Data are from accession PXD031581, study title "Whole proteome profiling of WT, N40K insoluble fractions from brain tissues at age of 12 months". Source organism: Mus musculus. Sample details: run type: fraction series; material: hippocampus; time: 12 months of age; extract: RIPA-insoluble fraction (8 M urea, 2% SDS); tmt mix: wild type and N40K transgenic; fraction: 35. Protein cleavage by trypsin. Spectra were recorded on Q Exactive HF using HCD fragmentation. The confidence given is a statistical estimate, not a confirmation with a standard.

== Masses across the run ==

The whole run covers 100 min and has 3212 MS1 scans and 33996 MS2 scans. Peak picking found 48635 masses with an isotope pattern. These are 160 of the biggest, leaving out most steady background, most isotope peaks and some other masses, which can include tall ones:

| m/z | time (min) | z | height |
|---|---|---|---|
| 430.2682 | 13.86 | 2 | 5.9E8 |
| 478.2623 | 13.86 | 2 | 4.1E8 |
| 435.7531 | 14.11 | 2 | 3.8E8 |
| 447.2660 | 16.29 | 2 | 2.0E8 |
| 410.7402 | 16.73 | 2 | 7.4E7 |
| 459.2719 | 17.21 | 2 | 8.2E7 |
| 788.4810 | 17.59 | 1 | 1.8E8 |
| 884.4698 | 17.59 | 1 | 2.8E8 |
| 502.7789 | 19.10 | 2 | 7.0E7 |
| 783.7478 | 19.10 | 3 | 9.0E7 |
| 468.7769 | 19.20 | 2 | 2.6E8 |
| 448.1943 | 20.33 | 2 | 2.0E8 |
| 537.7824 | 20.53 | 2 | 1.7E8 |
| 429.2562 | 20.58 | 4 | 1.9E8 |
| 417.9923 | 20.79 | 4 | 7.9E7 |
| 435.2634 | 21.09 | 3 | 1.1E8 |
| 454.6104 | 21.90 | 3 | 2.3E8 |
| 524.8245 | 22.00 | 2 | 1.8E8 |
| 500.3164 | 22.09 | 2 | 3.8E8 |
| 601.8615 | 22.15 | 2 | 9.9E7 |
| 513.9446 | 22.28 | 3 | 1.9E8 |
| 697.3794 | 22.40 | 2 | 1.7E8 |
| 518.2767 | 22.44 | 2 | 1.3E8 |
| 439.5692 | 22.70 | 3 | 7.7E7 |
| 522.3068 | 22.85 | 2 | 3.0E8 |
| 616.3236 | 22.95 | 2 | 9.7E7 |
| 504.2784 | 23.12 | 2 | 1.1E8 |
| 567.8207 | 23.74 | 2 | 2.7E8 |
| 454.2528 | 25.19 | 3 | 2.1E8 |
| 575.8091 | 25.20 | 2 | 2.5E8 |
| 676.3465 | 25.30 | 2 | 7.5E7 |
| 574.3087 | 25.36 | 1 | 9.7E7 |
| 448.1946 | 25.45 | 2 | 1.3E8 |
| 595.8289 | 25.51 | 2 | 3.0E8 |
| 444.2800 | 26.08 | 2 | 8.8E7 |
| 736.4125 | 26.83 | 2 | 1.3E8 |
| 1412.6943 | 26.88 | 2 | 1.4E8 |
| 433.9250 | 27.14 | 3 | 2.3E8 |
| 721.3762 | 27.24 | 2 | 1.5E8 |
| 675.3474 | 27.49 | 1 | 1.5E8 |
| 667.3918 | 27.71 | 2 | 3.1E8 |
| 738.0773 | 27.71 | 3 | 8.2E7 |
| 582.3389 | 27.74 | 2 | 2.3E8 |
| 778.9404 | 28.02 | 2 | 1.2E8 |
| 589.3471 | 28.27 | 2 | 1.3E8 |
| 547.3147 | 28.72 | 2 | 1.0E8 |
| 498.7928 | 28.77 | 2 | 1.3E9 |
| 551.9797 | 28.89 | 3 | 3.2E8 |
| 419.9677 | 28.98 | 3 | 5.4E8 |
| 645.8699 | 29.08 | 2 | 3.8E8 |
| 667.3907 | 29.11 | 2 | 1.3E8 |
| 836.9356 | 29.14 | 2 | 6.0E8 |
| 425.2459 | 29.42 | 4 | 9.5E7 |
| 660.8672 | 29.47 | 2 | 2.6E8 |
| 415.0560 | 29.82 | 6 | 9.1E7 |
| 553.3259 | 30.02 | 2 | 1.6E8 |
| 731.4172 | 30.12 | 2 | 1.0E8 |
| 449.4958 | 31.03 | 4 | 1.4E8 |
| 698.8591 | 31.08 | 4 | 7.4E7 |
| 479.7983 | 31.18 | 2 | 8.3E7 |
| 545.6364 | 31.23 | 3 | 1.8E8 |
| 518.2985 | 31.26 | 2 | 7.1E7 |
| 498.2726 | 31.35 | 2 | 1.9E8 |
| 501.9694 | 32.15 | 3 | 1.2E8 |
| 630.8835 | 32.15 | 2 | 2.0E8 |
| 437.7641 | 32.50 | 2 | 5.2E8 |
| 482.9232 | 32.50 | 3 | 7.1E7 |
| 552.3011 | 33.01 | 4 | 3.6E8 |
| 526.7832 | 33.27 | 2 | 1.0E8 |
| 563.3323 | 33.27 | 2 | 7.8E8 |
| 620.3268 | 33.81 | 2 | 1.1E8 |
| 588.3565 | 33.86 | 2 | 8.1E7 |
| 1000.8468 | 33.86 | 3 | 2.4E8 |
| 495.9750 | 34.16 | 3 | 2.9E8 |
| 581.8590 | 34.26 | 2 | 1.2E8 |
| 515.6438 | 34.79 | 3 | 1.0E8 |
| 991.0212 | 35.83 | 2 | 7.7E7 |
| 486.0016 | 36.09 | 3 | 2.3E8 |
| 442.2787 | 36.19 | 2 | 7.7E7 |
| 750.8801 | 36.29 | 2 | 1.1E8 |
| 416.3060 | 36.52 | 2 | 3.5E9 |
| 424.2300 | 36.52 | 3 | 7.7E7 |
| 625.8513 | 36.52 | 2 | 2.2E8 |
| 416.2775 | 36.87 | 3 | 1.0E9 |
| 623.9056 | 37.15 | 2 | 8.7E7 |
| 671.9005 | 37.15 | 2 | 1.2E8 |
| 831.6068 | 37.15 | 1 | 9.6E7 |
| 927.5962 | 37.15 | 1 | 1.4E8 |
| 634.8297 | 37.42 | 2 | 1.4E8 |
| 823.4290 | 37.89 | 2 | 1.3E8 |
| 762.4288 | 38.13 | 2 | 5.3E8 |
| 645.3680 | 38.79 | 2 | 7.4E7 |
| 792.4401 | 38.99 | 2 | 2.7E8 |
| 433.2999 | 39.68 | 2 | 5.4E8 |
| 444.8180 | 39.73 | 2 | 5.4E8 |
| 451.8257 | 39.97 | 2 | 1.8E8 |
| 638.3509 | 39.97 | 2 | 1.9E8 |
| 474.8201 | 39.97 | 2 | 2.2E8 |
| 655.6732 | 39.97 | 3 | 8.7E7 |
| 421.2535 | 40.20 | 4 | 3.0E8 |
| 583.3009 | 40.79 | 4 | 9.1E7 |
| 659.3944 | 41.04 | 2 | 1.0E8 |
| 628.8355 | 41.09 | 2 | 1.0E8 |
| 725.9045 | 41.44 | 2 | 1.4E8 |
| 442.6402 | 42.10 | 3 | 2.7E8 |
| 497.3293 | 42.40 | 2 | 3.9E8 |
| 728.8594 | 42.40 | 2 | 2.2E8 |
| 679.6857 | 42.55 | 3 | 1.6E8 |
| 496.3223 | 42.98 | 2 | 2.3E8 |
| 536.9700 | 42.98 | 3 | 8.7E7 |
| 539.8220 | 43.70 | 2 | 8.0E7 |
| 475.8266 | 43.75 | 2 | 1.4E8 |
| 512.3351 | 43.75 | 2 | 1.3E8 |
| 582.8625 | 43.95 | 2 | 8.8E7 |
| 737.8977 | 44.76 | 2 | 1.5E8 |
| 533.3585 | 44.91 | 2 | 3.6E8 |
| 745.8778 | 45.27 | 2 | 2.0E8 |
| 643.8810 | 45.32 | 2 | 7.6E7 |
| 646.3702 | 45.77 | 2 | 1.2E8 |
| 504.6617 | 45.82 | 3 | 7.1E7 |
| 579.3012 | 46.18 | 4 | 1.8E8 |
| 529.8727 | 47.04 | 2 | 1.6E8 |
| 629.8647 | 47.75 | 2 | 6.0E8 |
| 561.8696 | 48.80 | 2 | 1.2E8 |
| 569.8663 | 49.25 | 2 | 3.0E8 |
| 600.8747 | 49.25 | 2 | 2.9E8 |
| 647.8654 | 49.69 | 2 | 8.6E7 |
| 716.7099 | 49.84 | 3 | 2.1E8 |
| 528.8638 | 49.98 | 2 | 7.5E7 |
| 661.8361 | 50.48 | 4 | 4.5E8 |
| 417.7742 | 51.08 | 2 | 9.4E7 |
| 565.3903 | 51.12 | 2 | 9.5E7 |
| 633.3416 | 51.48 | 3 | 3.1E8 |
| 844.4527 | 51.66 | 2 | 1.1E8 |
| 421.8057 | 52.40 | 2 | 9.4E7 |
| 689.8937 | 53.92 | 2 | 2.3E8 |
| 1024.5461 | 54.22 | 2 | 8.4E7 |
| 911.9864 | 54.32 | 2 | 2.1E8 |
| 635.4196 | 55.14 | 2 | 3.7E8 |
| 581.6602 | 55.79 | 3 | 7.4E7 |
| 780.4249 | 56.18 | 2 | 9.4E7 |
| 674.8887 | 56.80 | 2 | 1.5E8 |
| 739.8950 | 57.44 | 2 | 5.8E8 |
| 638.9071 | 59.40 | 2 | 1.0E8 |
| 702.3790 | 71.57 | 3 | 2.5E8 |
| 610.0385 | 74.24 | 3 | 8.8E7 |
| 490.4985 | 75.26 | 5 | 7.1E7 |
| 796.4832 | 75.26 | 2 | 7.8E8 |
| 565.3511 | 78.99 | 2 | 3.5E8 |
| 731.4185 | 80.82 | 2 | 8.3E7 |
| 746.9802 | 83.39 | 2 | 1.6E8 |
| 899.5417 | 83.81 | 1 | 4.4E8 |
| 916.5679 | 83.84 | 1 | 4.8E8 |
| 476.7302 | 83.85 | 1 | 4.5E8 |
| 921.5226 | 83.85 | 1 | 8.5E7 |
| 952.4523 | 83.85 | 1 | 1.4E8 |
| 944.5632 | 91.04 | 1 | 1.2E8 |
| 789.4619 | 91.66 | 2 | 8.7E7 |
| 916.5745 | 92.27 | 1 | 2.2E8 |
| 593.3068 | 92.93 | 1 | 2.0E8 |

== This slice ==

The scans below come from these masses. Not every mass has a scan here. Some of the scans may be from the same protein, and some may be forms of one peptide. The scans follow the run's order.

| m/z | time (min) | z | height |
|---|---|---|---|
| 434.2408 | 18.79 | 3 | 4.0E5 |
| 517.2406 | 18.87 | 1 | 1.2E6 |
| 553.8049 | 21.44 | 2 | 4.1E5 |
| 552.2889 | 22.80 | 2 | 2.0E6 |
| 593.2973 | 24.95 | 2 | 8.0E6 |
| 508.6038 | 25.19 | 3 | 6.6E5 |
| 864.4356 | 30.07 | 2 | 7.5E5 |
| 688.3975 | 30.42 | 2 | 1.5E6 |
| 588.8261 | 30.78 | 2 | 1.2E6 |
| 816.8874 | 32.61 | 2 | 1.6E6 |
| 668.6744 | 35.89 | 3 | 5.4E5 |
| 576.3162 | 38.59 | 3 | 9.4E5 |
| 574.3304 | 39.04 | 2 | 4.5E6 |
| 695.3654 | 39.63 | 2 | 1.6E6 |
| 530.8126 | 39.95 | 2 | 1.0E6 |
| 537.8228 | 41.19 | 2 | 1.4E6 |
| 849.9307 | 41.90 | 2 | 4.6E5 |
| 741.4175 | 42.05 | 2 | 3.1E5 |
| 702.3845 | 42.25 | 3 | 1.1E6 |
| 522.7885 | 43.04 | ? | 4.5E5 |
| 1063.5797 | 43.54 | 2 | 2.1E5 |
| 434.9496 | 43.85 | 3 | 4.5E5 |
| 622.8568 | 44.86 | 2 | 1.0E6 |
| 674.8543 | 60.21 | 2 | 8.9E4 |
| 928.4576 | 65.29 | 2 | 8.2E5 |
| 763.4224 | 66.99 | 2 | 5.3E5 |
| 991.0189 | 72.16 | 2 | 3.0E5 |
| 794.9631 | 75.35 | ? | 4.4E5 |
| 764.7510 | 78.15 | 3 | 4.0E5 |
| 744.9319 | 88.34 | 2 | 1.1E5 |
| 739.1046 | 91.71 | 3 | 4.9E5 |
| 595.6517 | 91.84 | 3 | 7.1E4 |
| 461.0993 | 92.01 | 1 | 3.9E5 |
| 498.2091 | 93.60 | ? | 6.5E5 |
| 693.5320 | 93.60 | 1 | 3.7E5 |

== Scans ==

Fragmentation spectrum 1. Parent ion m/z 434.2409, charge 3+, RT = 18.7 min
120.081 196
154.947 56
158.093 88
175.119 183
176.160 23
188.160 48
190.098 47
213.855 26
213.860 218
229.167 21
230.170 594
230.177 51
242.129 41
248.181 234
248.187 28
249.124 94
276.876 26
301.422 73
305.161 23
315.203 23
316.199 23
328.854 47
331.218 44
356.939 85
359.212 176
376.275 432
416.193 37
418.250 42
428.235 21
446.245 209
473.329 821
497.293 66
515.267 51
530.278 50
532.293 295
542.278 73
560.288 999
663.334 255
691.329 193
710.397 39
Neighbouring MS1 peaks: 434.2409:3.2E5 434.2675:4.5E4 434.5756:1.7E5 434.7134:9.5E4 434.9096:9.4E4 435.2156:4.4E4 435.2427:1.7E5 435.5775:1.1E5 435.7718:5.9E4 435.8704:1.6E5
Proposed sequence: [+229.1629]-ESNMHPK[+229.1629] (prob. 99%)
Peak assignments: 230.170 tag ion | 331.218 a1 | 359.212 b1 | 376.275 y1 | 418.250 a2 | 428.235 y5^2 | 446.245 b2 | 473.329 y2 | 532.293 a3 | 542.278 b3-H2O | 560.288 b3 | 663.334 a4 | 691.329 b4

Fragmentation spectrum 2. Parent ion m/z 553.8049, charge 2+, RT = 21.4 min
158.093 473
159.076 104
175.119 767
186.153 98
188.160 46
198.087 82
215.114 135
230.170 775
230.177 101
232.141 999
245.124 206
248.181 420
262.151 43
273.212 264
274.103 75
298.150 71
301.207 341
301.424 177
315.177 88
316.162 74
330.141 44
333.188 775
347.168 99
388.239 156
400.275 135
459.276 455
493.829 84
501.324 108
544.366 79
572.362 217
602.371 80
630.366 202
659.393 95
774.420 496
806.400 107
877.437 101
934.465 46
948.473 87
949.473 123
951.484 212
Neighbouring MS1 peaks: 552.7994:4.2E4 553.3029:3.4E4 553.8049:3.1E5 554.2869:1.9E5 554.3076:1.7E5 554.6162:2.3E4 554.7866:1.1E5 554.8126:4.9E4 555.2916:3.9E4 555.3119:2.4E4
Proposed sequence: [+229.1629]-ASALSDASR (prob. 99%)
Peak assignments: 158.093 y1-NH3 | 159.076 int. SA | 175.119 y1 | 230.170 tag ion | 245.124 y2-NH3 | 262.151 y2 | 273.212 a1 | 274.103 int. SDA | 301.207 b1 | 315.177 y3-H2O | 316.162 y3-NH3 | 333.188 y3 | 388.239 b2 | 459.276 b3 | 544.366 a4 | 572.362 b4 | 659.393 b5 | 774.420 b6 | 806.400 y8

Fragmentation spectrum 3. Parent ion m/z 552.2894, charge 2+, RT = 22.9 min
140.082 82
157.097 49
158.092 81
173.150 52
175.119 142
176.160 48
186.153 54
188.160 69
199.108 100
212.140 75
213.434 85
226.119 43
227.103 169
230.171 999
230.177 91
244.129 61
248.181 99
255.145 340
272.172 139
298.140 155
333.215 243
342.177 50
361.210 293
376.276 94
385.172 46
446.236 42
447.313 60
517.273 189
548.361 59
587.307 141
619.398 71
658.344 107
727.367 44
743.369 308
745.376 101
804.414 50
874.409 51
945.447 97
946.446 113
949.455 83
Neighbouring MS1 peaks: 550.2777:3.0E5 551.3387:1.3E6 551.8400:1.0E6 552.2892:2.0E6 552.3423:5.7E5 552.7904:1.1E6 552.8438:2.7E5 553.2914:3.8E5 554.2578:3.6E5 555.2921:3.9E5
Proposed sequence: [+229.1629]-MPEASSPR (prob. 99%)
Peak assignments: 158.092 y1-NH3 | 175.119 y1 | 199.108 int. PE-CO | 227.103 int. PE | 230.171 tag ion | 255.145 y2-NH3 | 272.172 y2 | 298.140 int. PEA | 333.215 a1 | 342.177 y3-NH3 | 361.210 b1 | 385.172 int. PEAS | 446.236 y4 | 517.273 y5 | 587.307 b3 | 658.344 b4 | 727.367 b5-H2O | 743.369 y7 | 745.376 b5

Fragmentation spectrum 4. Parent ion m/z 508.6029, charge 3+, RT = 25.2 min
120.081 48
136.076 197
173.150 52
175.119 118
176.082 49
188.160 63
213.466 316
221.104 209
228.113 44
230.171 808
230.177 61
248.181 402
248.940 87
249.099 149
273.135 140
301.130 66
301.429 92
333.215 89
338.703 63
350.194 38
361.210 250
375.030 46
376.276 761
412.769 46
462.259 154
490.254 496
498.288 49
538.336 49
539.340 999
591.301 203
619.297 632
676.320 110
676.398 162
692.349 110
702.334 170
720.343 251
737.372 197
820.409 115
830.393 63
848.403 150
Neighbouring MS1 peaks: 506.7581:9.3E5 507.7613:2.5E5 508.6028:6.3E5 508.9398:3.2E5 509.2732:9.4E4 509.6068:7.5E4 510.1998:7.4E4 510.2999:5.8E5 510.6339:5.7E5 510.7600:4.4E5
Proposed sequence: [+229.1629]-MEETQHYK[+229.1629] (prob. 99%)
Peak assignments: 136.076 imm(Y) | 230.171 tag ion | 273.135 int. HY-CO | 301.130 int. HY | 333.215 a1 | 338.703 y3^2 | 361.210 b1 | 376.276 y1 | 462.259 a2 | 490.254 b2 | 539.340 y2 | 591.301 a3 | 619.297 b3 | 676.398 y3 | 692.349 a4 | 702.334 b4-H2O | 720.343 b4 | 820.409 a5 | 830.393 b5-H2O | 848.403 b5

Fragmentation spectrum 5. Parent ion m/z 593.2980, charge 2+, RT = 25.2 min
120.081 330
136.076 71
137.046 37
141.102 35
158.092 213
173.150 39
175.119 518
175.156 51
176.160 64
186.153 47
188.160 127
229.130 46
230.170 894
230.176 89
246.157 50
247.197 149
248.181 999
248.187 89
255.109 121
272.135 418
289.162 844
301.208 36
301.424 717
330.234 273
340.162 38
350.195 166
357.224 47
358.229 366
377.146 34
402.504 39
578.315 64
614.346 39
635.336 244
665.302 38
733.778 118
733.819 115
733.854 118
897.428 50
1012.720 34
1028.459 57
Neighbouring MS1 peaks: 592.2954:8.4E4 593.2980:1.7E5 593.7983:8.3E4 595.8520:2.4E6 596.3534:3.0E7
Proposed sequence: [+229.1629]-QYGGFDNR (prob. 99%)
Peak assignments: 120.081 imm(F) | 136.076 imm(Y) | 158.092 y1-NH3 | 175.119 y1 | 230.170 tag ion | 272.135 y2-NH3 | 289.162 y2 | 330.234 a1 | 358.229 b1 | 377.146 int. FDN | 578.315 b3 | 635.336 b4 | 665.302 y6 | 897.428 b6

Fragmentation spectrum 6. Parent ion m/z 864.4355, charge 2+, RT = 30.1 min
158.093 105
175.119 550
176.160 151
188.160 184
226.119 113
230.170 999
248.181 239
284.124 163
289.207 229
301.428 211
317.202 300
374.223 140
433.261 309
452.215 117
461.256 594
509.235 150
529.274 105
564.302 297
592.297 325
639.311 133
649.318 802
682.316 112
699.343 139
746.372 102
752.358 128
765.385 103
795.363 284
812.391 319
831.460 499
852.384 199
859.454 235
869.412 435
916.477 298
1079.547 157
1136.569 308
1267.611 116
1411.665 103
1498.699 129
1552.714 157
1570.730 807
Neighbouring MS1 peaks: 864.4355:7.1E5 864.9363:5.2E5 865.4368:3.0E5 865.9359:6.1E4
Proposed sequence: [+229.1629]-SGSMGPIGP[+15.9949]P[+15.9949]GPAGER (prob. 75%)
Peak assignments: 158.093 y1-NH3 | 175.119 y1 | 226.119 int. GPA | 230.170 tag ion | 284.124 int. GP[+15.9949]P[+15.9949] | 289.207 a1 | 317.202 b1 | 374.223 b2 | 433.261 a3 | 452.215 int. P[+15.9949]P[+15.9949]GPA | 461.256 b3 | 509.235 int. P[+15.9949]P[+15.9949]GPAG | 529.274 y5 | 564.302 a4 | 592.297 b4 | 649.318 b5 | 682.316 y7-NH3 | 699.343 y7 | 746.372 b6 | 795.363 y8-NH3 | 812.391 y8 | 831.460 a7 | 852.384 y9-NH3 | 859.454 b7 | 869.412 y9 | 916.477 b8 | 1079.547 y11 | 1136.569 y12 | 1267.611 y13 | 1411.665 y15

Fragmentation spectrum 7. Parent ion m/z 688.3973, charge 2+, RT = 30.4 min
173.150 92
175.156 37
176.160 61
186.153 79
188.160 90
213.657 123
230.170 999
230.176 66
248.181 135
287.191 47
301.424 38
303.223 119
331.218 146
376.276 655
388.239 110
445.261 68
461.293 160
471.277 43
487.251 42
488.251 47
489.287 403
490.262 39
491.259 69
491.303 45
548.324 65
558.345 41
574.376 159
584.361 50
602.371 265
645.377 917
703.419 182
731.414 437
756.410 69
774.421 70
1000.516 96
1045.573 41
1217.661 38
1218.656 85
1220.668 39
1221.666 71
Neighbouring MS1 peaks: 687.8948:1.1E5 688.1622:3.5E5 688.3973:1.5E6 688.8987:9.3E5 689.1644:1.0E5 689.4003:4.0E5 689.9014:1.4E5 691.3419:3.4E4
Proposed sequence: [+229.1629]-TGTLEPGDK[+229.1629] (prob. 99%)
Peak assignments: 230.170 tag ion | 303.223 a1 | 331.218 b1 | 376.276 y1 | 388.239 b2 | 461.293 a3 | 471.277 b3-H2O | 489.287 b3 | 491.303 y2 | 548.324 y3 | 574.376 a4 | 584.361 b4-H2O | 602.371 b4 | 645.377 y4 | 703.419 a5 | 731.414 b5 | 756.410 y5-H2O | 774.421 y5 | 1000.516 b8 | 1045.573 y8

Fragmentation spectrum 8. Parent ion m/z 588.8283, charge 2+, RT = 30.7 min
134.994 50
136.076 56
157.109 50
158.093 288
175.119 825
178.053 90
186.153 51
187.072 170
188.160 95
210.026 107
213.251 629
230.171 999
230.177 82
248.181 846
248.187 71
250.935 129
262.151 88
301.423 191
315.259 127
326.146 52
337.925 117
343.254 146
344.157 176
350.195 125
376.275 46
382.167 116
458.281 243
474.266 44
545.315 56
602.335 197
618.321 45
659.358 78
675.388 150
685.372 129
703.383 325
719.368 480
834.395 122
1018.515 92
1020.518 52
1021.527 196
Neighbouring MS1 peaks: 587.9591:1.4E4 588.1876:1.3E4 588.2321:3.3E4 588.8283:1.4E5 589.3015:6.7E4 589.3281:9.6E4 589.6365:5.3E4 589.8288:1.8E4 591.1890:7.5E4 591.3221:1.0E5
Proposed sequence: [+229.1629]-LDSGTLGER (prob. 99%)
Peak assignments: 157.109 y1-H2O | 158.093 y1-NH3 | 175.119 y1 | 230.171 tag ion | 315.259 a1 | 343.254 b1 | 344.157 y3-NH3 | 458.281 b2 | 474.266 y4 | 545.315 b3 | 602.335 b4 | 675.388 a5 | 685.372 b5-H2O | 703.383 b5 | 719.368 y7 | 834.395 y8

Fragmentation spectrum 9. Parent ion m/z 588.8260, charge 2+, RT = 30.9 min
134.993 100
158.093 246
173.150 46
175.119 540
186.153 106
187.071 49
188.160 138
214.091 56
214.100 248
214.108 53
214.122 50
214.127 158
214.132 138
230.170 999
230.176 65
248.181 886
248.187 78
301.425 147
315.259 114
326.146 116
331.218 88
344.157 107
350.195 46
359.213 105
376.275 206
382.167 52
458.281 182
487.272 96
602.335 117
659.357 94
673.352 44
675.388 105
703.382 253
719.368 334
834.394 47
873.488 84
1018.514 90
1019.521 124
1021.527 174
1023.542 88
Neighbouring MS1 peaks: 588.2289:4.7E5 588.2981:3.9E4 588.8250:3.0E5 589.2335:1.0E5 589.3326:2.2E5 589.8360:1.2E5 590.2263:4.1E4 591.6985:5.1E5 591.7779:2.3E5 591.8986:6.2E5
Same precursor as scan 8 and at about the same time. The peaks in common include scan 8's b2, b4, b5, y1, y7 and y8.
Proposed sequence: [+229.1629]-LDSGTLGER (prob. 99%)
Peak assignments: 158.093 y1-NH3 | 175.119 y1 | 230.170 tag ion | 315.259 a1 | 344.157 y3-NH3 | 458.281 b2 | 602.335 b4 | 675.388 a5 | 703.382 b5 | 719.368 y7 | 834.394 y8 | 873.488 b7

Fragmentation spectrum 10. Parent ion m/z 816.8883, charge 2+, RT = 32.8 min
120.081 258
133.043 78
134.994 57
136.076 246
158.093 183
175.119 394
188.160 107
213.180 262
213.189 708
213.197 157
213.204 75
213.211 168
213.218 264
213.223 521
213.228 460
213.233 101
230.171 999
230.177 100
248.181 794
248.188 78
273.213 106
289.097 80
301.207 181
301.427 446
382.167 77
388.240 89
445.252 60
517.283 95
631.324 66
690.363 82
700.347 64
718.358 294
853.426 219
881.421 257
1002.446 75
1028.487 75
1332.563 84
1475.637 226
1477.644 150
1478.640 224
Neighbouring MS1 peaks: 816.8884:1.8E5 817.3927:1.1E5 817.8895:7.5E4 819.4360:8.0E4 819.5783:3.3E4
Proposed sequence: [+229.1629]-ASENSYFC[+57.0215]QAAR (prob. 99%)
Peak assignments: 120.081 imm(F) | 133.043 imm(C(cam)) | 136.076 imm(Y) | 158.093 y1-NH3 | 175.119 y1 | 230.171 tag ion | 273.213 a1 | 301.207 b1 | 388.240 b2 | 445.252 y4 | 517.283 b3 | 631.324 b4 | 690.363 a5 | 700.347 b5-H2O | 718.358 b5 | 853.426 a6 | 881.421 b6 | 1002.446 y8 | 1028.487 b7 | 1332.563 y11

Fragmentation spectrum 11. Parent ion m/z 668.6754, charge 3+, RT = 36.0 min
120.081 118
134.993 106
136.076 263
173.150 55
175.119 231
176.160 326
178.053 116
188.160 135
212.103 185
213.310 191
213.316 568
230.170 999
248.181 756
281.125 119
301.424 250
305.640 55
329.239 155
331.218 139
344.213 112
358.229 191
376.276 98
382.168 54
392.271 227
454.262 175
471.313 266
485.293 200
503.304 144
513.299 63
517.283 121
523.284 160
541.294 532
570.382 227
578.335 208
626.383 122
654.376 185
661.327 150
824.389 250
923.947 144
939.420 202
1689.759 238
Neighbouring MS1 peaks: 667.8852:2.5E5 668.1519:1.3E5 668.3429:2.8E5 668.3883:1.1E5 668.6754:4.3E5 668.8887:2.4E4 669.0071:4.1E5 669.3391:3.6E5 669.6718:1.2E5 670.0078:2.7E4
Proposed sequence: [+229.1629]-SHSLPNSLDYAQASER (prob. 90%)
Peak assignments: 136.076 imm(Y) | 175.119 y1 | 230.170 tag ion | 454.262 b2 | 513.299 a3 | 523.284 b3-H2O | 541.294 b3 | 626.383 a4 | 654.376 b4 | 661.327 y6 | 824.389 y7 | 939.420 y8

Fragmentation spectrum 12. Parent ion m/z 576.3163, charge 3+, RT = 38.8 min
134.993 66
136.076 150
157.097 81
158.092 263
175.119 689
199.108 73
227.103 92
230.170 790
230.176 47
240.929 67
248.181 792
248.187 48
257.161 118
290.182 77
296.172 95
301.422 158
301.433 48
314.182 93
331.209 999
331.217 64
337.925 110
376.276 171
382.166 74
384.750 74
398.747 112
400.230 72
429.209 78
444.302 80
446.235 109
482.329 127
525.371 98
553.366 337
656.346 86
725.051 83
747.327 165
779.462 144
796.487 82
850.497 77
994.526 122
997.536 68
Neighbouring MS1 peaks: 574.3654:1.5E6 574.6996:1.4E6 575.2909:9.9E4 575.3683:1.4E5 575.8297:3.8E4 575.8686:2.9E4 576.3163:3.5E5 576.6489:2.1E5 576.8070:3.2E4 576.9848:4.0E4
Proposed sequence: [+229.1629]-LRAPEALGDEDGVR (prob. 90%)
Peak assignments: 157.097 int. GV | 158.092 y1-NH3 | 175.119 y1 | 199.108 int. PE-CO | 227.103 int. PE | 230.170 tag ion | 257.161 y2-NH3 | 314.182 y3-NH3 | 331.209 y3 | 398.747 b5^2 | 429.209 y4-NH3 | 446.235 y4 | 482.329 b2-NH3 | 553.366 b3-NH3 | 747.327 y7 | 779.462 b5-NH3 | 796.487 b5 | 850.497 b6-NH3

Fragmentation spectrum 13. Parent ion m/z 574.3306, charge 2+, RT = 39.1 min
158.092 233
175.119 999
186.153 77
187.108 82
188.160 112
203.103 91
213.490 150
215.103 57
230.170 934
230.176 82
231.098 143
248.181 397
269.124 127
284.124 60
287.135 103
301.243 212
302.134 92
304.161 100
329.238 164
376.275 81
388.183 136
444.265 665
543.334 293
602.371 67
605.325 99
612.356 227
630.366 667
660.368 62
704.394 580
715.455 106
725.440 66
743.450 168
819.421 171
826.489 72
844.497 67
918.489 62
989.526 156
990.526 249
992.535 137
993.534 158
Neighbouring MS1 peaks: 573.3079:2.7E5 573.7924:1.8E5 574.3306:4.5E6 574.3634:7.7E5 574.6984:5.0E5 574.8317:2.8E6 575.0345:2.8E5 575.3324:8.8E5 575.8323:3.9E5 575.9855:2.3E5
Proposed sequence: [+229.1629]-VDVSLTER (prob. 99%)
Peak assignments: 158.092 y1-NH3 | 175.119 y1 | 187.108 int. VS | 203.103 int. TE-CO | 215.103 int. DV | 230.170 tag ion | 231.098 int. TE | 284.124 int. DVS-H2O | 287.135 y2-NH3 | 301.243 a1 | 302.134 int. DVS | 304.161 y2 | 329.238 b1 | 388.183 y3-NH3 | 444.265 b2 | 543.334 b3 | 602.371 a4 | 605.325 y5 | 612.356 b4-H2O | 630.366 b4 | 704.394 y6 | 715.455 a5 | 725.440 b5-H2O | 743.450 b5 | 819.421 y7 | 826.489 b6-H2O | 844.497 b6

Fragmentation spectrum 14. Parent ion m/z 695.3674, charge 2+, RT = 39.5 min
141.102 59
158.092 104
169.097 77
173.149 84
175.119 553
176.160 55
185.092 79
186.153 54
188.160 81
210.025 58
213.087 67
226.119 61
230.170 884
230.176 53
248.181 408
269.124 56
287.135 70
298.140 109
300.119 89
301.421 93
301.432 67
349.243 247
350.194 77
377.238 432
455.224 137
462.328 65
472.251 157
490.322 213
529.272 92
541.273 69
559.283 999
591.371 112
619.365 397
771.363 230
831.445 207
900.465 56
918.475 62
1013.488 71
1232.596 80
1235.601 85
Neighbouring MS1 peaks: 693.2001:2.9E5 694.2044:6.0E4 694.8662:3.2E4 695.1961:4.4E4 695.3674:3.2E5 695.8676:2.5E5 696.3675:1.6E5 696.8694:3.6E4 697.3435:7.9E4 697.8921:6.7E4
Proposed sequence: [+229.1629]-FIEPDSPAER (prob. 99%)
Peak assignments: 141.102 int. PA-CO | 158.092 y1-NH3 | 169.097 int. PA | 175.119 y1 | 185.092 int. SP | 213.087 int. PD | 230.170 tag ion | 287.135 y2-NH3 | 298.140 int. PAE | 300.119 int. PDS | 349.243 a1 | 377.238 b1 | 455.224 y4-NH3 | 462.328 a2 | 472.251 y4 | 490.322 b2 | 541.273 y5-H2O | 559.283 y5 | 591.371 a3 | 619.365 b3 | 771.363 y7 | 831.445 b5 | 900.465 b6-H2O | 918.475 b6 | 1013.488 y9

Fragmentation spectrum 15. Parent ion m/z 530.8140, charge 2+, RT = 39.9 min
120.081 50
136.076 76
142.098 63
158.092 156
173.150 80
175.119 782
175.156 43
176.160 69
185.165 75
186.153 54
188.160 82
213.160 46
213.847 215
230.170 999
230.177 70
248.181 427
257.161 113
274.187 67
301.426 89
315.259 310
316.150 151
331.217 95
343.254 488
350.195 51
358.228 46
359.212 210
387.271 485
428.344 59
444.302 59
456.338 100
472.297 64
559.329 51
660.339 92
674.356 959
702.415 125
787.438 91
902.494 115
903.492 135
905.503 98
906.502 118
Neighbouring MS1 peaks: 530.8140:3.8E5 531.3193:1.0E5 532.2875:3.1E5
Proposed sequence: [+229.1629]-EISDIVR (prob. 99%)
Peak assignments: 158.092 y1-NH3 | 175.119 y1 | 185.165 int. IV-CO | 213.160 int. IV | 230.170 tag ion | 257.161 y2-NH3 | 274.187 y2 | 316.150 int. ISD | 331.217 a1 | 359.212 b1 | 387.271 y3 | 444.302 a2 | 472.297 b2 | 559.329 b3 | 674.356 b4 | 702.415 y6 | 787.438 b5

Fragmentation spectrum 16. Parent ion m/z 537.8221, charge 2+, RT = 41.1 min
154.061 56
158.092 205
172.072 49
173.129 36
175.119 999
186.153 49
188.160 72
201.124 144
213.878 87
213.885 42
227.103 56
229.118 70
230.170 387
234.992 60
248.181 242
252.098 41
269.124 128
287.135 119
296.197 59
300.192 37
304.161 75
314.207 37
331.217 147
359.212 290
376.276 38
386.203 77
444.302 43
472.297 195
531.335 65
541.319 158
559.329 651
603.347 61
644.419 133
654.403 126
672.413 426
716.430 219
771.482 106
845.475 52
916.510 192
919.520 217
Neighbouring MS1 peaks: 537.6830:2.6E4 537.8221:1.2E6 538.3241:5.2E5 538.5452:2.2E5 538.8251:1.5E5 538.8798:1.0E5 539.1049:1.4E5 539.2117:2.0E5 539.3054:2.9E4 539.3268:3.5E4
Proposed sequence: [+229.1629]-ELSLVER (prob. 99%)
Peak assignments: 158.092 y1-NH3 | 173.129 int. LS-CO | 175.119 y1 | 201.124 int. LS | 229.118 int. VE | 230.170 tag ion | 287.135 y2-NH3 | 296.197 int. LSL-H2O | 300.192 int. SLV | 304.161 y2 | 314.207 int. LSL | 331.217 a1 | 359.212 b1 | 386.203 y3-NH3 | 444.302 a2 | 472.297 b2 | 531.335 a3 | 541.319 b3-H2O | 559.329 b3 | 603.347 y5 | 644.419 a4 | 654.403 b4-H2O | 672.413 b4 | 716.430 y6 | 771.482 b5

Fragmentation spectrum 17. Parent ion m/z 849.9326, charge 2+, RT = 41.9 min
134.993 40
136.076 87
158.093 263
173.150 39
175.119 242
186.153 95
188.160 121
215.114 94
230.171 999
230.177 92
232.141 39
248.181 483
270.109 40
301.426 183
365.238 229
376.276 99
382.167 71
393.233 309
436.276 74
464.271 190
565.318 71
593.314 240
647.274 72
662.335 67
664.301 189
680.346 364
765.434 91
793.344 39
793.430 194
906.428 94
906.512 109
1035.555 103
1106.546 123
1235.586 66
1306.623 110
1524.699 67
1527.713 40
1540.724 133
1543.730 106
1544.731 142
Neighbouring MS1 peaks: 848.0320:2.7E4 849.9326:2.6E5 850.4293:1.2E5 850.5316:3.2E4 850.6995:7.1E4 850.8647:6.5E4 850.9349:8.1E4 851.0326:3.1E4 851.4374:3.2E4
Proposed sequence: [+229.1629]-YAESILENGSSSGR (prob. 99%)
Peak assignments: 136.076 imm(Y) | 158.093 y1-NH3 | 175.119 y1 | 215.114 y2-NH3 | 230.171 tag ion | 232.141 y2 | 365.238 a1 | 393.233 b1 | 436.276 a2 | 464.271 b2 | 565.318 a3 | 593.314 b3 | 647.274 y7-NH3 | 662.335 b4-H2O | 664.301 y7 | 680.346 b4 | 765.434 a5 | 793.344 y8 | 793.430 b5 | 906.428 y9 | 906.512 b6 | 1035.555 b7 | 1106.546 y11 | 1235.586 y12 | 1306.623 y13

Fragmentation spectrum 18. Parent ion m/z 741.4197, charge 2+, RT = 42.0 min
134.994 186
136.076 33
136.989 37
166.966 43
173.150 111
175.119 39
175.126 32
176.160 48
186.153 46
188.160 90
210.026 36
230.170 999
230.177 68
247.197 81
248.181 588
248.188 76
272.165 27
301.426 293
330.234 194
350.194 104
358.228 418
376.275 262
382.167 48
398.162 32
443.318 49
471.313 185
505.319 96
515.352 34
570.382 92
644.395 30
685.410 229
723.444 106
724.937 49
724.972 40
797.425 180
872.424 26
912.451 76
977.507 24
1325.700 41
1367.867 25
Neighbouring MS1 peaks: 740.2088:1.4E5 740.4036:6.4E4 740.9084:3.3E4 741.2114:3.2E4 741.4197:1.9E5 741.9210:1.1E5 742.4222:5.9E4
Proposed sequence: [+229.1629]-QLVDYEEK[+229.1629] (prob. 99%)
Peak assignments: 136.076 imm(Y) | 230.170 tag ion | 330.234 a1 | 358.228 b1 | 376.275 y1 | 443.318 a2 | 471.313 b2 | 505.319 y2 | 570.382 b3 | 685.410 b4 | 797.425 y4 | 912.451 y5 | 977.507 b6

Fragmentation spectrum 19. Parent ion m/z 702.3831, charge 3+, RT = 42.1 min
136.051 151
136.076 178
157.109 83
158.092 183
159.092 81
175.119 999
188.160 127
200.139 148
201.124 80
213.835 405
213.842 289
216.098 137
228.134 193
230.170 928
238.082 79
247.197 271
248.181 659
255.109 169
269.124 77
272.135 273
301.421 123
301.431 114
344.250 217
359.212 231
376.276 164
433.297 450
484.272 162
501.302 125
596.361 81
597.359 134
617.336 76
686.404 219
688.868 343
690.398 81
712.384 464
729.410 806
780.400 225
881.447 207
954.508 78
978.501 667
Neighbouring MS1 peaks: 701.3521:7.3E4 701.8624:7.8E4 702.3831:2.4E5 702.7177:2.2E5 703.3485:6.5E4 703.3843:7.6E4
Proposed sequence: [+229.1629]-RN[+0.9840]LDIERPTYTNLNR (prob. 55%); or [+229.1629]-R[+0.9840]NLDIERPTYTNLNR (prob. 35%)
These differ only in where the modification sits.
Peak assignments (best match): 136.076 imm(Y) | 157.109 y1-H2O | 158.092 y1-NH3 | 175.119 y1 | 200.139 int. NL-CO | 216.098 int. TN | 228.134 int. NL | 230.170 tag ion | 272.135 y2-NH3 | 484.272 b2-NH3 | 501.302 b2 | 597.359 b3-NH3 | 617.336 y5 | 688.868 y11^2 | 712.384 b4-NH3 | 729.410 b4 | 780.400 y6 | 881.447 y7 | 954.508 b6-NH3 | 978.501 y8

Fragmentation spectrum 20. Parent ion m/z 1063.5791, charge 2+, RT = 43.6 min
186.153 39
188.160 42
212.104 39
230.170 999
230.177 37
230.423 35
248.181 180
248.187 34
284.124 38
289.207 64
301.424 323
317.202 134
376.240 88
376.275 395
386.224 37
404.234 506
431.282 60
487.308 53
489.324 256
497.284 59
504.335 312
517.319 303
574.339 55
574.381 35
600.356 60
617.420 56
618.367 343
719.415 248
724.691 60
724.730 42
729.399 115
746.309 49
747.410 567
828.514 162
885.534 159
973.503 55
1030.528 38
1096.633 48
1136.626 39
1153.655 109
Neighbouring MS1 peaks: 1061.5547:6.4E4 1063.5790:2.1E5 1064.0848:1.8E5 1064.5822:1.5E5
Proposed sequence: [+229.1629]-SSITEPEGPNGPNIQK[+229.1629] (prob. 99%)
Peak assignments: 212.104 int. PN | 230.170 tag ion | 284.124 int. PEG | 289.207 a1 | 317.202 b1 | 376.240 a2 | 376.275 y1 | 386.224 b2-H2O | 404.234 b2 | 487.308 y2-NH3 | 489.324 a3 | 504.335 y2 | 517.319 b3 | 600.356 b4-H2O | 617.420 y3 | 618.367 b4 | 719.415 a5 | 729.399 b5-H2O | 747.410 b5 | 828.514 y5 | 885.534 y6 | 973.503 b7 | 1030.528 b8 | 1096.633 y8 | 1136.626 y9-NH3 | 1153.655 y9

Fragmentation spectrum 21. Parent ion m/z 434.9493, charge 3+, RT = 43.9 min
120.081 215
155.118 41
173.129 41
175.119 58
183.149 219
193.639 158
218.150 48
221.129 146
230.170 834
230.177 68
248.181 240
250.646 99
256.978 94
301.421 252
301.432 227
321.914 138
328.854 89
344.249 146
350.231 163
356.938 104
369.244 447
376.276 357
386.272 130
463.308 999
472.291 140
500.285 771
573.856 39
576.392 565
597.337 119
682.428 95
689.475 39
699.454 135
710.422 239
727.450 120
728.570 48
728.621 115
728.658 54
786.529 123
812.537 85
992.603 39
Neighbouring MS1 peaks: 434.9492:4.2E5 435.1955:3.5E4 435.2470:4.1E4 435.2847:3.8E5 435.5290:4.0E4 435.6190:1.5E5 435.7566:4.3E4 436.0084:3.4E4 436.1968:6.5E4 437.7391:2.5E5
Proposed sequence: [+229.1629]-RMPILSK[+229.1629] (prob. 50%); or [+229.1629]-RMPLLSK[+229.1629] (prob. 50%)
Leucine and isoleucine cannot be told apart here.
Peak assignments (best match): 193.639 b1^2 | 230.170 tag ion | 250.646 b2-NH3^2 | 376.276 y1 | 386.272 b1 | 463.308 y2 | 500.285 b2-NH3 | 576.392 y3 | 597.337 b3-NH3 | 689.475 y4 | 699.454 a4 | 710.422 b4-NH3 | 727.450 b4 | 786.529 y5

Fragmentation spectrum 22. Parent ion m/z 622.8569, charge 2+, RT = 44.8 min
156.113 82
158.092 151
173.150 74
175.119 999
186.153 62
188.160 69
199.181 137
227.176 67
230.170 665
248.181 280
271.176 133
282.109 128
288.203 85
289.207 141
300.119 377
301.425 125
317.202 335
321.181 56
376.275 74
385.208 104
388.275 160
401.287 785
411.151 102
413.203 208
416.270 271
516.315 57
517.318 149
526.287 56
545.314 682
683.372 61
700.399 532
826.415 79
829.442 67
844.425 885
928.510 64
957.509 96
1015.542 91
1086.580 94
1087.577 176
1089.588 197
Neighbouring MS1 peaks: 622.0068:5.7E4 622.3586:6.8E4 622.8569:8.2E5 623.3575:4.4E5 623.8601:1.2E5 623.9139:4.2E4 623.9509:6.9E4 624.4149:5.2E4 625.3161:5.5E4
Proposed sequence: [+229.1629]-SVEPSDLIR (prob. 99%)
Peak assignments: 158.092 y1-NH3 | 175.119 y1 | 199.181 int. LI-CO | 227.176 int. LI | 230.170 tag ion | 271.176 y2-NH3 | 282.109 int. PSD-H2O | 288.203 y2 | 289.207 a1 | 300.119 int. PSD | 317.202 b1 | 388.275 a2 | 401.287 y3 | 413.203 int. VEPS | 416.270 b2 | 516.315 y4 | 517.318 a3 | 526.287 int. PSDLI | 545.314 b3 | 683.372 y6-NH3 | 700.399 y6 | 826.415 b6-H2O | 829.442 y7 | 844.425 b6 | 928.510 y8 | 957.509 b7

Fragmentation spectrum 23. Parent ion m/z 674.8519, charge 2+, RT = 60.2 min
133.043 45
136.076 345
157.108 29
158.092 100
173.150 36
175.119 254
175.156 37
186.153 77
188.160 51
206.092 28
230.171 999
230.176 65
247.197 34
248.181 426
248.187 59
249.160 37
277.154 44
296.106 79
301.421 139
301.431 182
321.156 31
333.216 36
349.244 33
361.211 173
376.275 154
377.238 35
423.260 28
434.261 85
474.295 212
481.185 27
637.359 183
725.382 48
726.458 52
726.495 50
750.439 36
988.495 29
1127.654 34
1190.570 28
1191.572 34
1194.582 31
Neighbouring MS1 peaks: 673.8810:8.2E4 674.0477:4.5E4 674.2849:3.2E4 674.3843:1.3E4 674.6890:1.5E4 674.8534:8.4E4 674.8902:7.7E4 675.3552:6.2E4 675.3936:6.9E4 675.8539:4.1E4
Proposed sequence: [+229.1629]-MLYITC[+57.0215]YR (prob. 98%)
Peak assignments: 133.043 imm(C(cam)) | 136.076 imm(Y) | 157.108 y1-H2O | 158.092 y1-NH3 | 175.119 y1 | 230.171 tag ion | 321.156 y2-NH3 | 333.216 a1 | 361.211 b1 | 474.295 b2 | 481.185 y3-NH3 | 637.359 b3 | 750.439 b4 | 988.495 y7

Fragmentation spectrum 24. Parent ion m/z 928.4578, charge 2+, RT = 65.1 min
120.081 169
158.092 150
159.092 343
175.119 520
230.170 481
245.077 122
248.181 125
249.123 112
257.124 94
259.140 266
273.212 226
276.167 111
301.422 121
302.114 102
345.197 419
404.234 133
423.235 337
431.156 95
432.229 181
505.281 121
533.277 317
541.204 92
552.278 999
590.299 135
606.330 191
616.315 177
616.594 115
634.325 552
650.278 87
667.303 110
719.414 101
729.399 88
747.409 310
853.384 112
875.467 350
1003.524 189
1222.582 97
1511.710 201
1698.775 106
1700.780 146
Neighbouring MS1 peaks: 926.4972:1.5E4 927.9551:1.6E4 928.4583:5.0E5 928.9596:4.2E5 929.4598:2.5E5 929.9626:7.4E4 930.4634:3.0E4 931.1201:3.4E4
Proposed sequence: [+229.1629]-DSTTLQQWDEFTR (prob. 99%)
Peak assignments: 120.081 imm(F) | 158.092 y1-NH3 | 159.092 imm(W) | 175.119 y1 | 230.170 tag ion | 245.077 int. DE | 249.123 int. FT | 257.124 int. QQ | 259.140 y2-NH3 | 276.167 y2 | 302.114 int. WD | 345.197 b1 | 404.234 a2 | 423.235 y3 | 431.156 int. WDE | 432.229 b2 | 505.281 a3 | 533.277 b3 | 552.278 y4 | 606.330 a4 | 616.315 b4-H2O | 634.325 b4 | 650.278 y5-NH3 | 667.303 y5 | 719.414 a5 | 729.399 b5-H2O | 747.409 b5 | 853.384 y6 | 875.467 b6 | 1003.524 b7 | 1222.582 y9 | 1511.710 y12

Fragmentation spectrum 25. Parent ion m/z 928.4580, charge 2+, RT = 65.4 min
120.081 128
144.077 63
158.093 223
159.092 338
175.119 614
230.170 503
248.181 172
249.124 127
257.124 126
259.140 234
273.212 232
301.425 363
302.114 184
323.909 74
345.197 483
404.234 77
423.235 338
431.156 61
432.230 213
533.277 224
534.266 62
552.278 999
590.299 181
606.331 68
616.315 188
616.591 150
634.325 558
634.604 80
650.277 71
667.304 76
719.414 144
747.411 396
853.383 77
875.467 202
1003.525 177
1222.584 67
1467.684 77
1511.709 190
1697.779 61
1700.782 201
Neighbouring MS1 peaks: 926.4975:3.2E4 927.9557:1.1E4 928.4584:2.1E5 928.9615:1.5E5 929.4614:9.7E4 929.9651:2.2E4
The same precursor as scan 24 and at about the same time. The peaks in common include scan 24's b7, y1, y3, y4, y5, y6, y9 and y12.
Proposed sequence: [+229.1629]-DSTTLQQWDEFTR (prob. 99%)
Peak assignments: 120.081 imm(F) | 158.093 y1-NH3 | 159.092 imm(W) | 175.119 y1 | 230.170 tag ion | 249.124 int. FT | 257.124 int. QQ | 259.140 y2-NH3 | 302.114 int. WD | 345.197 b1 | 404.234 a2 | 423.235 y3 | 431.156 int. WDE | 432.230 b2 | 533.277 b3 | 534.266 y4-H2O | 552.278 y4 | 606.331 a4 | 616.315 b4-H2O | 634.325 b4 | 650.277 y5-NH3 | 667.304 y5 | 719.414 a5 | 747.411 b5 | 853.383 y6 | 875.467 b6 | 1003.525 b7 | 1222.584 y9 | 1511.709 y12

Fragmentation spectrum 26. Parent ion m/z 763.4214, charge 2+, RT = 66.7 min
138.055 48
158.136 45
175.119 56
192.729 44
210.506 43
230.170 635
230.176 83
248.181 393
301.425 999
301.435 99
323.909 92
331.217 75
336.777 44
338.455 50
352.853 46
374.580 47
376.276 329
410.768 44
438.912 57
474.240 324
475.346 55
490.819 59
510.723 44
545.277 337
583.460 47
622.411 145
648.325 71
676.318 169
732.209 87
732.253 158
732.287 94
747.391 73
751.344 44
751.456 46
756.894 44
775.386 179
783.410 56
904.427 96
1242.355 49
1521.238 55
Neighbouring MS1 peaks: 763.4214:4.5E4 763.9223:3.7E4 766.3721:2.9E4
Proposed sequence: [+229.1629]-EDAMVEFVK[+229.1629] (prob. 99%)
Peak assignments: 230.170 tag ion | 331.217 a1 | 376.276 y1 | 474.240 b2 | 475.346 y2 | 545.277 b3 | 622.411 y3 | 648.325 a4 | 676.318 b4 | 747.391 a5 | 751.456 y4 | 775.386 b5 | 904.427 b6

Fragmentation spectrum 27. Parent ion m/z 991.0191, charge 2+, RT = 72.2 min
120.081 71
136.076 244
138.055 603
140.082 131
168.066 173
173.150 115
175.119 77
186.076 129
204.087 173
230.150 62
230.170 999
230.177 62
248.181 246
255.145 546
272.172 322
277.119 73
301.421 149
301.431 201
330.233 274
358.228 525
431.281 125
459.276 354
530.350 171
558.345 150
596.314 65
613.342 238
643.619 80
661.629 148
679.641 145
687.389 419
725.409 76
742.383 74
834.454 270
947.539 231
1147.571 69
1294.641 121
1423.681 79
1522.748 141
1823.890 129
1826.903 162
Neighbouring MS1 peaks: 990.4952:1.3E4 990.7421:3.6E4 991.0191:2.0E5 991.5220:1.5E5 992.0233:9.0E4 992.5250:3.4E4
Proposed sequence: [+229.1629]-QTVEFLYEENGGIPR (prob. 99%)
Peak assignments: 120.081 imm(F) | 136.076 imm(Y) | 175.119 y1 | 230.170 tag ion | 255.145 y2-NH3 | 272.172 y2 | 277.119 int. EF | 330.233 a1 | 358.228 b1 | 431.281 a2 | 459.276 b2 | 530.350 a3 | 558.345 b3 | 596.314 y6-NH3 | 613.342 y6 | 687.389 b4 | 742.383 y7 | 834.454 b5 | 947.539 b6 | 1147.571 y10 | 1294.641 y11 | 1423.681 y12 | 1522.748 y13

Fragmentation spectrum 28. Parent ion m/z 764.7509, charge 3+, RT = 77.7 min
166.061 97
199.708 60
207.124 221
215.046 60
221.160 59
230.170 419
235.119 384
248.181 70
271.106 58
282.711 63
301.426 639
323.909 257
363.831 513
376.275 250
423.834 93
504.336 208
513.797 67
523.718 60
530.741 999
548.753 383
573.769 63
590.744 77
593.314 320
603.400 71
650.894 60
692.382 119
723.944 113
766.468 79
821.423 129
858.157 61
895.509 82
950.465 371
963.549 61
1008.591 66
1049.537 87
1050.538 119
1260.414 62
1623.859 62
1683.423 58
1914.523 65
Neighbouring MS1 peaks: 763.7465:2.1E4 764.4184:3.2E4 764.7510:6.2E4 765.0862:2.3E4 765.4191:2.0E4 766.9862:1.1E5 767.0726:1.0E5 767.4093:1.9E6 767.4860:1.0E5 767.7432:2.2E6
Proposed sequence: [+229.1629]-ESFVEEVPHIEYVQK[+229.1629] at M+1 (prob. 99%)
Peak assignments: 230.170 tag ion | 376.275 y1 | 504.336 y2 | 593.314 b3 | 603.400 y3 | 692.382 b4 | 766.468 y4 | 821.423 b5 | 895.509 y5 | 950.465 b6 | 1008.591 y6 | 1049.537 b7 | 1050.538 b7 iso1

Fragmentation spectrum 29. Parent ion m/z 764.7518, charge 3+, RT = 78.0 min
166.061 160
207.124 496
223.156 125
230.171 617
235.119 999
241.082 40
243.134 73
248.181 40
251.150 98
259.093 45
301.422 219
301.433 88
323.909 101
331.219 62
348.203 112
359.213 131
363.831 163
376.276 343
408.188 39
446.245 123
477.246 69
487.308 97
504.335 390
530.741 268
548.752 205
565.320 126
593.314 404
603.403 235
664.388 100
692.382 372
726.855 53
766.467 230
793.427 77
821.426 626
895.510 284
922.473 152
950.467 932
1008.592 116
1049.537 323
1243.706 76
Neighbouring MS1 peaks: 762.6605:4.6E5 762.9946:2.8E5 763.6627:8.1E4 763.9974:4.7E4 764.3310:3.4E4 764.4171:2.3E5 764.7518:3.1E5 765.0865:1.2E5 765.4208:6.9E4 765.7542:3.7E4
Proposed sequence: [+229.1629]-ESFVEEVPHIEYVQK[+229.1629] at M+1 (prob. 99%)
Peak assignments: 207.124 int. PH-CO | 223.156 int. HI-CO | 230.171 tag ion | 235.119 int. PH | 241.082 int. EE-H2O | 243.134 int. IE | 251.150 int. HI | 259.093 int. EE | 331.219 a1 | 348.203 int. PHI | 359.213 b1 | 376.276 y1 | 446.245 b2 | 477.246 int. PHIE | 487.308 y2-NH3 | 504.335 y2 | 565.320 a3 | 593.314 b3 | 603.403 y3 | 664.388 a4 | 692.382 b4 | 766.467 y4 | 793.427 a5 | 821.426 b5 | 895.510 y5 | 922.473 a6 | 950.467 b6 | 1008.592 y6 | 1049.537 b7

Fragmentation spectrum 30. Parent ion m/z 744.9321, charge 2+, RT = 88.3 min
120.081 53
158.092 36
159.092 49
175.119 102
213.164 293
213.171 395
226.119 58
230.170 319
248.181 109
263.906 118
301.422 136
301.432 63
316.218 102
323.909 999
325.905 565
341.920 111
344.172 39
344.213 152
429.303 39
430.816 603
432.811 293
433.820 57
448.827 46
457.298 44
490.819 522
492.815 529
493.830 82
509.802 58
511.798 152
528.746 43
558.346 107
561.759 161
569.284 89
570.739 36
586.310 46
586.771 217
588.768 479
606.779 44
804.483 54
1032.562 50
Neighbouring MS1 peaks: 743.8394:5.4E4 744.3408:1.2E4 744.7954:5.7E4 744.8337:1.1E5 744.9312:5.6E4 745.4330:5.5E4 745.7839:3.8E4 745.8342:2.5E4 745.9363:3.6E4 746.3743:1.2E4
Proposed sequence: [+229.1629]-NITVFVPQWR (prob. 90%)
Peak assignments: 120.081 imm(F) | 158.092 y1-NH3 | 159.092 imm(W) | 175.119 y1 | 230.170 tag ion | 316.218 a1 | 344.172 y2-NH3 | 344.213 b1 | 429.303 a2 | 457.298 b2 | 558.346 b3 | 569.284 y4-NH3 | 586.310 y4 | 804.483 b5 | 1032.562 y8

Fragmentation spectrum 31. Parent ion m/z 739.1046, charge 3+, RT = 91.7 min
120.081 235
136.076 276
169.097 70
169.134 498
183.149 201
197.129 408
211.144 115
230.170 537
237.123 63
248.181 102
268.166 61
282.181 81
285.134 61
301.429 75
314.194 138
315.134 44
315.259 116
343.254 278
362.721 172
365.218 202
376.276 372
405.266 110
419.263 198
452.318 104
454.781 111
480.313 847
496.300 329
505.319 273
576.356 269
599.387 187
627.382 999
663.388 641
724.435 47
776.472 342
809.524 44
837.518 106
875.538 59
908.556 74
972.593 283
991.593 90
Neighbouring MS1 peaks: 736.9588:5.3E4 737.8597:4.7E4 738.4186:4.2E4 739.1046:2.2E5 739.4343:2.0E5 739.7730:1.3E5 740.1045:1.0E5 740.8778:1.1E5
Proposed sequence: [+229.1629]-IHFPLATYAPVISAEK[+229.1629] (prob. 99%)
Peak assignments: 120.081 imm(F) | 136.076 imm(Y) | 169.097 int. AP | 169.134 int. PV-CO | 183.149 int. PL-CO | 197.129 int. PV | 211.144 int. PL | 230.170 tag ion | 268.166 int. APV | 282.181 int. PLA | 285.134 int. HF | 314.194 b3^2 | 315.259 a1 | 343.254 b1 | 362.721 b4^2 | 376.276 y1 | 419.263 b5^2 | 452.318 a2 | 454.781 b6^2 | 480.313 b2 | 496.300 b7-H2O^2 | 505.319 y2 | 576.356 y3 | 599.387 a3 | 627.382 b3 | 663.388 y4 | 724.435 b4 | 776.472 y5 | 809.524 a5 | 837.518 b5 | 875.538 y6 | 908.556 b6 | 972.593 y7 | 991.593 b7-H2O

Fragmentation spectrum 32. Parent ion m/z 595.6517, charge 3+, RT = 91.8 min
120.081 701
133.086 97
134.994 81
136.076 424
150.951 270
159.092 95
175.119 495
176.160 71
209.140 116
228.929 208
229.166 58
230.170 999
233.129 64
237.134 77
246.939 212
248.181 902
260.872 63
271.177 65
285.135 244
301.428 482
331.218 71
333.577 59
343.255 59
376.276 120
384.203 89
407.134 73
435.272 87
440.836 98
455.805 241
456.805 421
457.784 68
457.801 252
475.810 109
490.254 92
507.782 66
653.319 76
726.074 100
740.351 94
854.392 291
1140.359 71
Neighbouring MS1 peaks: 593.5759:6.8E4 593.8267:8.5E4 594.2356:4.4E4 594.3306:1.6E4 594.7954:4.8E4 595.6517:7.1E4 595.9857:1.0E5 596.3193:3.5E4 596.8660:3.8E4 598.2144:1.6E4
Proposed sequence: [+229.1629]-EMYSNIFHVFIR (prob. 98%)
Peak assignments: 120.081 imm(F) | 136.076 imm(Y) | 175.119 y1 | 230.170 tag ion | 271.177 y2-NH3 | 331.218 a1 | 384.203 int. FHV | 435.272 y3 | 490.254 b2 | 653.319 b3 | 740.351 b4 | 854.392 b5

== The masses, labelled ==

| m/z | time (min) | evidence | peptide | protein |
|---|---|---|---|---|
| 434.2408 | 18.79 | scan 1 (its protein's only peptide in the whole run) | [+229.1629]-ESNMHPK[+229.1629] | Rimoc1 (rests on one peptide) |
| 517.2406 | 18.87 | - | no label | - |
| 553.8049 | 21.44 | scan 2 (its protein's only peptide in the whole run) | [+229.1629]-ASALSDASR | Tbc1d31 (rests on one peptide) |
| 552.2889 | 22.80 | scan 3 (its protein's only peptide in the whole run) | [+229.1629]-MPEASSPR | Mgll (rests on one peptide) |
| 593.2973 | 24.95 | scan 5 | [+229.1629]-QYGGFDNR | Ptprs |
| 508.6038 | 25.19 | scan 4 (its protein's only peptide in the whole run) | [+229.1629]-MEETQHYK[+229.1629] | Ccdc81 (rests on one peptide) |
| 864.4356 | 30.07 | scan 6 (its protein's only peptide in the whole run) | [+229.1629]-SGSMGPIGP[+15.9949]P[+15.9949]GPAGER (uncertain) | Col16a1, if the peptide is right (rests on one peptide) |
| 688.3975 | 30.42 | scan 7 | [+229.1629]-TGTLEPGDK[+229.1629] | Grip2 |
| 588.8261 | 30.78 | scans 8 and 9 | [+229.1629]-LDSGTLGER | Alms1 |
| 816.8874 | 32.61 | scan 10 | [+229.1629]-ASENSYFC[+57.0215]QAAR | Hectd4 |
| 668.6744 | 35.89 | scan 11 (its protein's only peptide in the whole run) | [+229.1629]-SHSLPNSLDYAQASER | Rmdn3 (rests on one peptide) |
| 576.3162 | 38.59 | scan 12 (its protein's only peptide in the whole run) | [+229.1629]-LRAPEALGDEDGVR | Josd2 (rests on one peptide) |
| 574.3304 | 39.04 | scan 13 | [+229.1629]-VDVSLTER | Vps53 |
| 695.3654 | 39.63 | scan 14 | [+229.1629]-FIEPDSPAER | Grip2 |
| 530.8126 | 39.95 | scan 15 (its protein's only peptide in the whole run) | [+229.1629]-EISDIVR | Abl1 (rests on one peptide) |
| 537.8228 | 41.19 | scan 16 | [+229.1629]-ELSLVER | Alms1 |
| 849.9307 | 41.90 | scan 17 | [+229.1629]-YAESILENGSSSGR | Hectd4 |
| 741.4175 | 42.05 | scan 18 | [+229.1629]-QLVDYEEK[+229.1629] | Vps53 |
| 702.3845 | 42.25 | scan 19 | [+229.1629]-RN[+0.9840]LDIERPTYTNLNR (site uncertain) | Tuba1a (or a close relative) |
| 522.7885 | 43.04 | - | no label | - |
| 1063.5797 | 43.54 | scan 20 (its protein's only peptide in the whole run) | [+229.1629]-SSITEPEGPNGPNIQK[+229.1629] | Tp53bp2 (rests on one peptide) |
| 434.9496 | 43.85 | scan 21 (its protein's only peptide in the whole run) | [+229.1629]-RMPILSK[+229.1629] (I or L uncertain) | Sorl1 (or a close relative) (rests on one peptide) |
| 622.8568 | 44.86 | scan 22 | [+229.1629]-SVEPSDLIR | Alms1 |
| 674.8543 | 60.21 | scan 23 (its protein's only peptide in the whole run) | [+229.1629]-MLYITC[+57.0215]YR | Ttc21b (rests on one peptide) |
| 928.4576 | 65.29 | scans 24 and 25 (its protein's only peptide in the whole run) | [+229.1629]-DSTTLQQWDEFTR | Tekt2 (rests on one peptide) |
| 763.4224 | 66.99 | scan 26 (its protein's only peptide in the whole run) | [+229.1629]-EDAMVEFVK[+229.1629] | Acbd3 (rests on one peptide) |
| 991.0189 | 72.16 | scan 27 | [+229.1629]-QTVEFLYEENGGIPR | Hectd4 |
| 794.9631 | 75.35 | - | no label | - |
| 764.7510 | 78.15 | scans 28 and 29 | [+229.1629]-ESFVEEVPHIEYVQK[+229.1629] at M+1 | Alms1 |
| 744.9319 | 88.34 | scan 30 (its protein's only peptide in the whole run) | [+229.1629]-NITVFVPQWR | N4bp1 (rests on one peptide) |
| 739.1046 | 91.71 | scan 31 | [+229.1629]-IHFPLATYAPVISAEK[+229.1629] | Tuba1a (or a close relative) |
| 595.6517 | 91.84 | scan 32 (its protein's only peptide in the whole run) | [+229.1629]-EMYSNIFHVFIR | Slc25a42 (rests on one peptide) |
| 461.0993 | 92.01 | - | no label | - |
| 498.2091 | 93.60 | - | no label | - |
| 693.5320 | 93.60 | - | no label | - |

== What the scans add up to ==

- Scans 7 and 14: 2 peptides of Glutamate receptor interacting protein 2 (Grip2, G3XA20). These scans cover residues 491-500 and 599-607 of its 1042 residues.
- Scans 8, 9, 16, 22, 28 and 29: 4 peptides of Centrosome-associated protein ALMS1 (Alms1, Q8K4E0). These scans cover residues 1479-1493, 1762-1770, 2192-2200 and 2717-2723 of its 3251 residues.
- Scans 10, 17 and 27: 3 peptides of HECT domain E3 ubiquitin protein ligase 4 (Hectd4, E9Q2E4). These scans cover residues 2128-2141, 2719-2733 and 4023-4034 of its 4418 residues.
- Scans 13 and 18: 2 peptides of Vacuolar protein sorting-associated protein 53 homolog (Vps53, Q8CCB4). These scans cover residues 294-301 and 577-584 of its 832 residues.
- Scans 19 and 31: 2 peptides of Tubulin alpha-1A chain (Tuba1a, P68369). These scans cover residues 215-229 and 265-280 of its 451 residues. Each could also come from a close relative.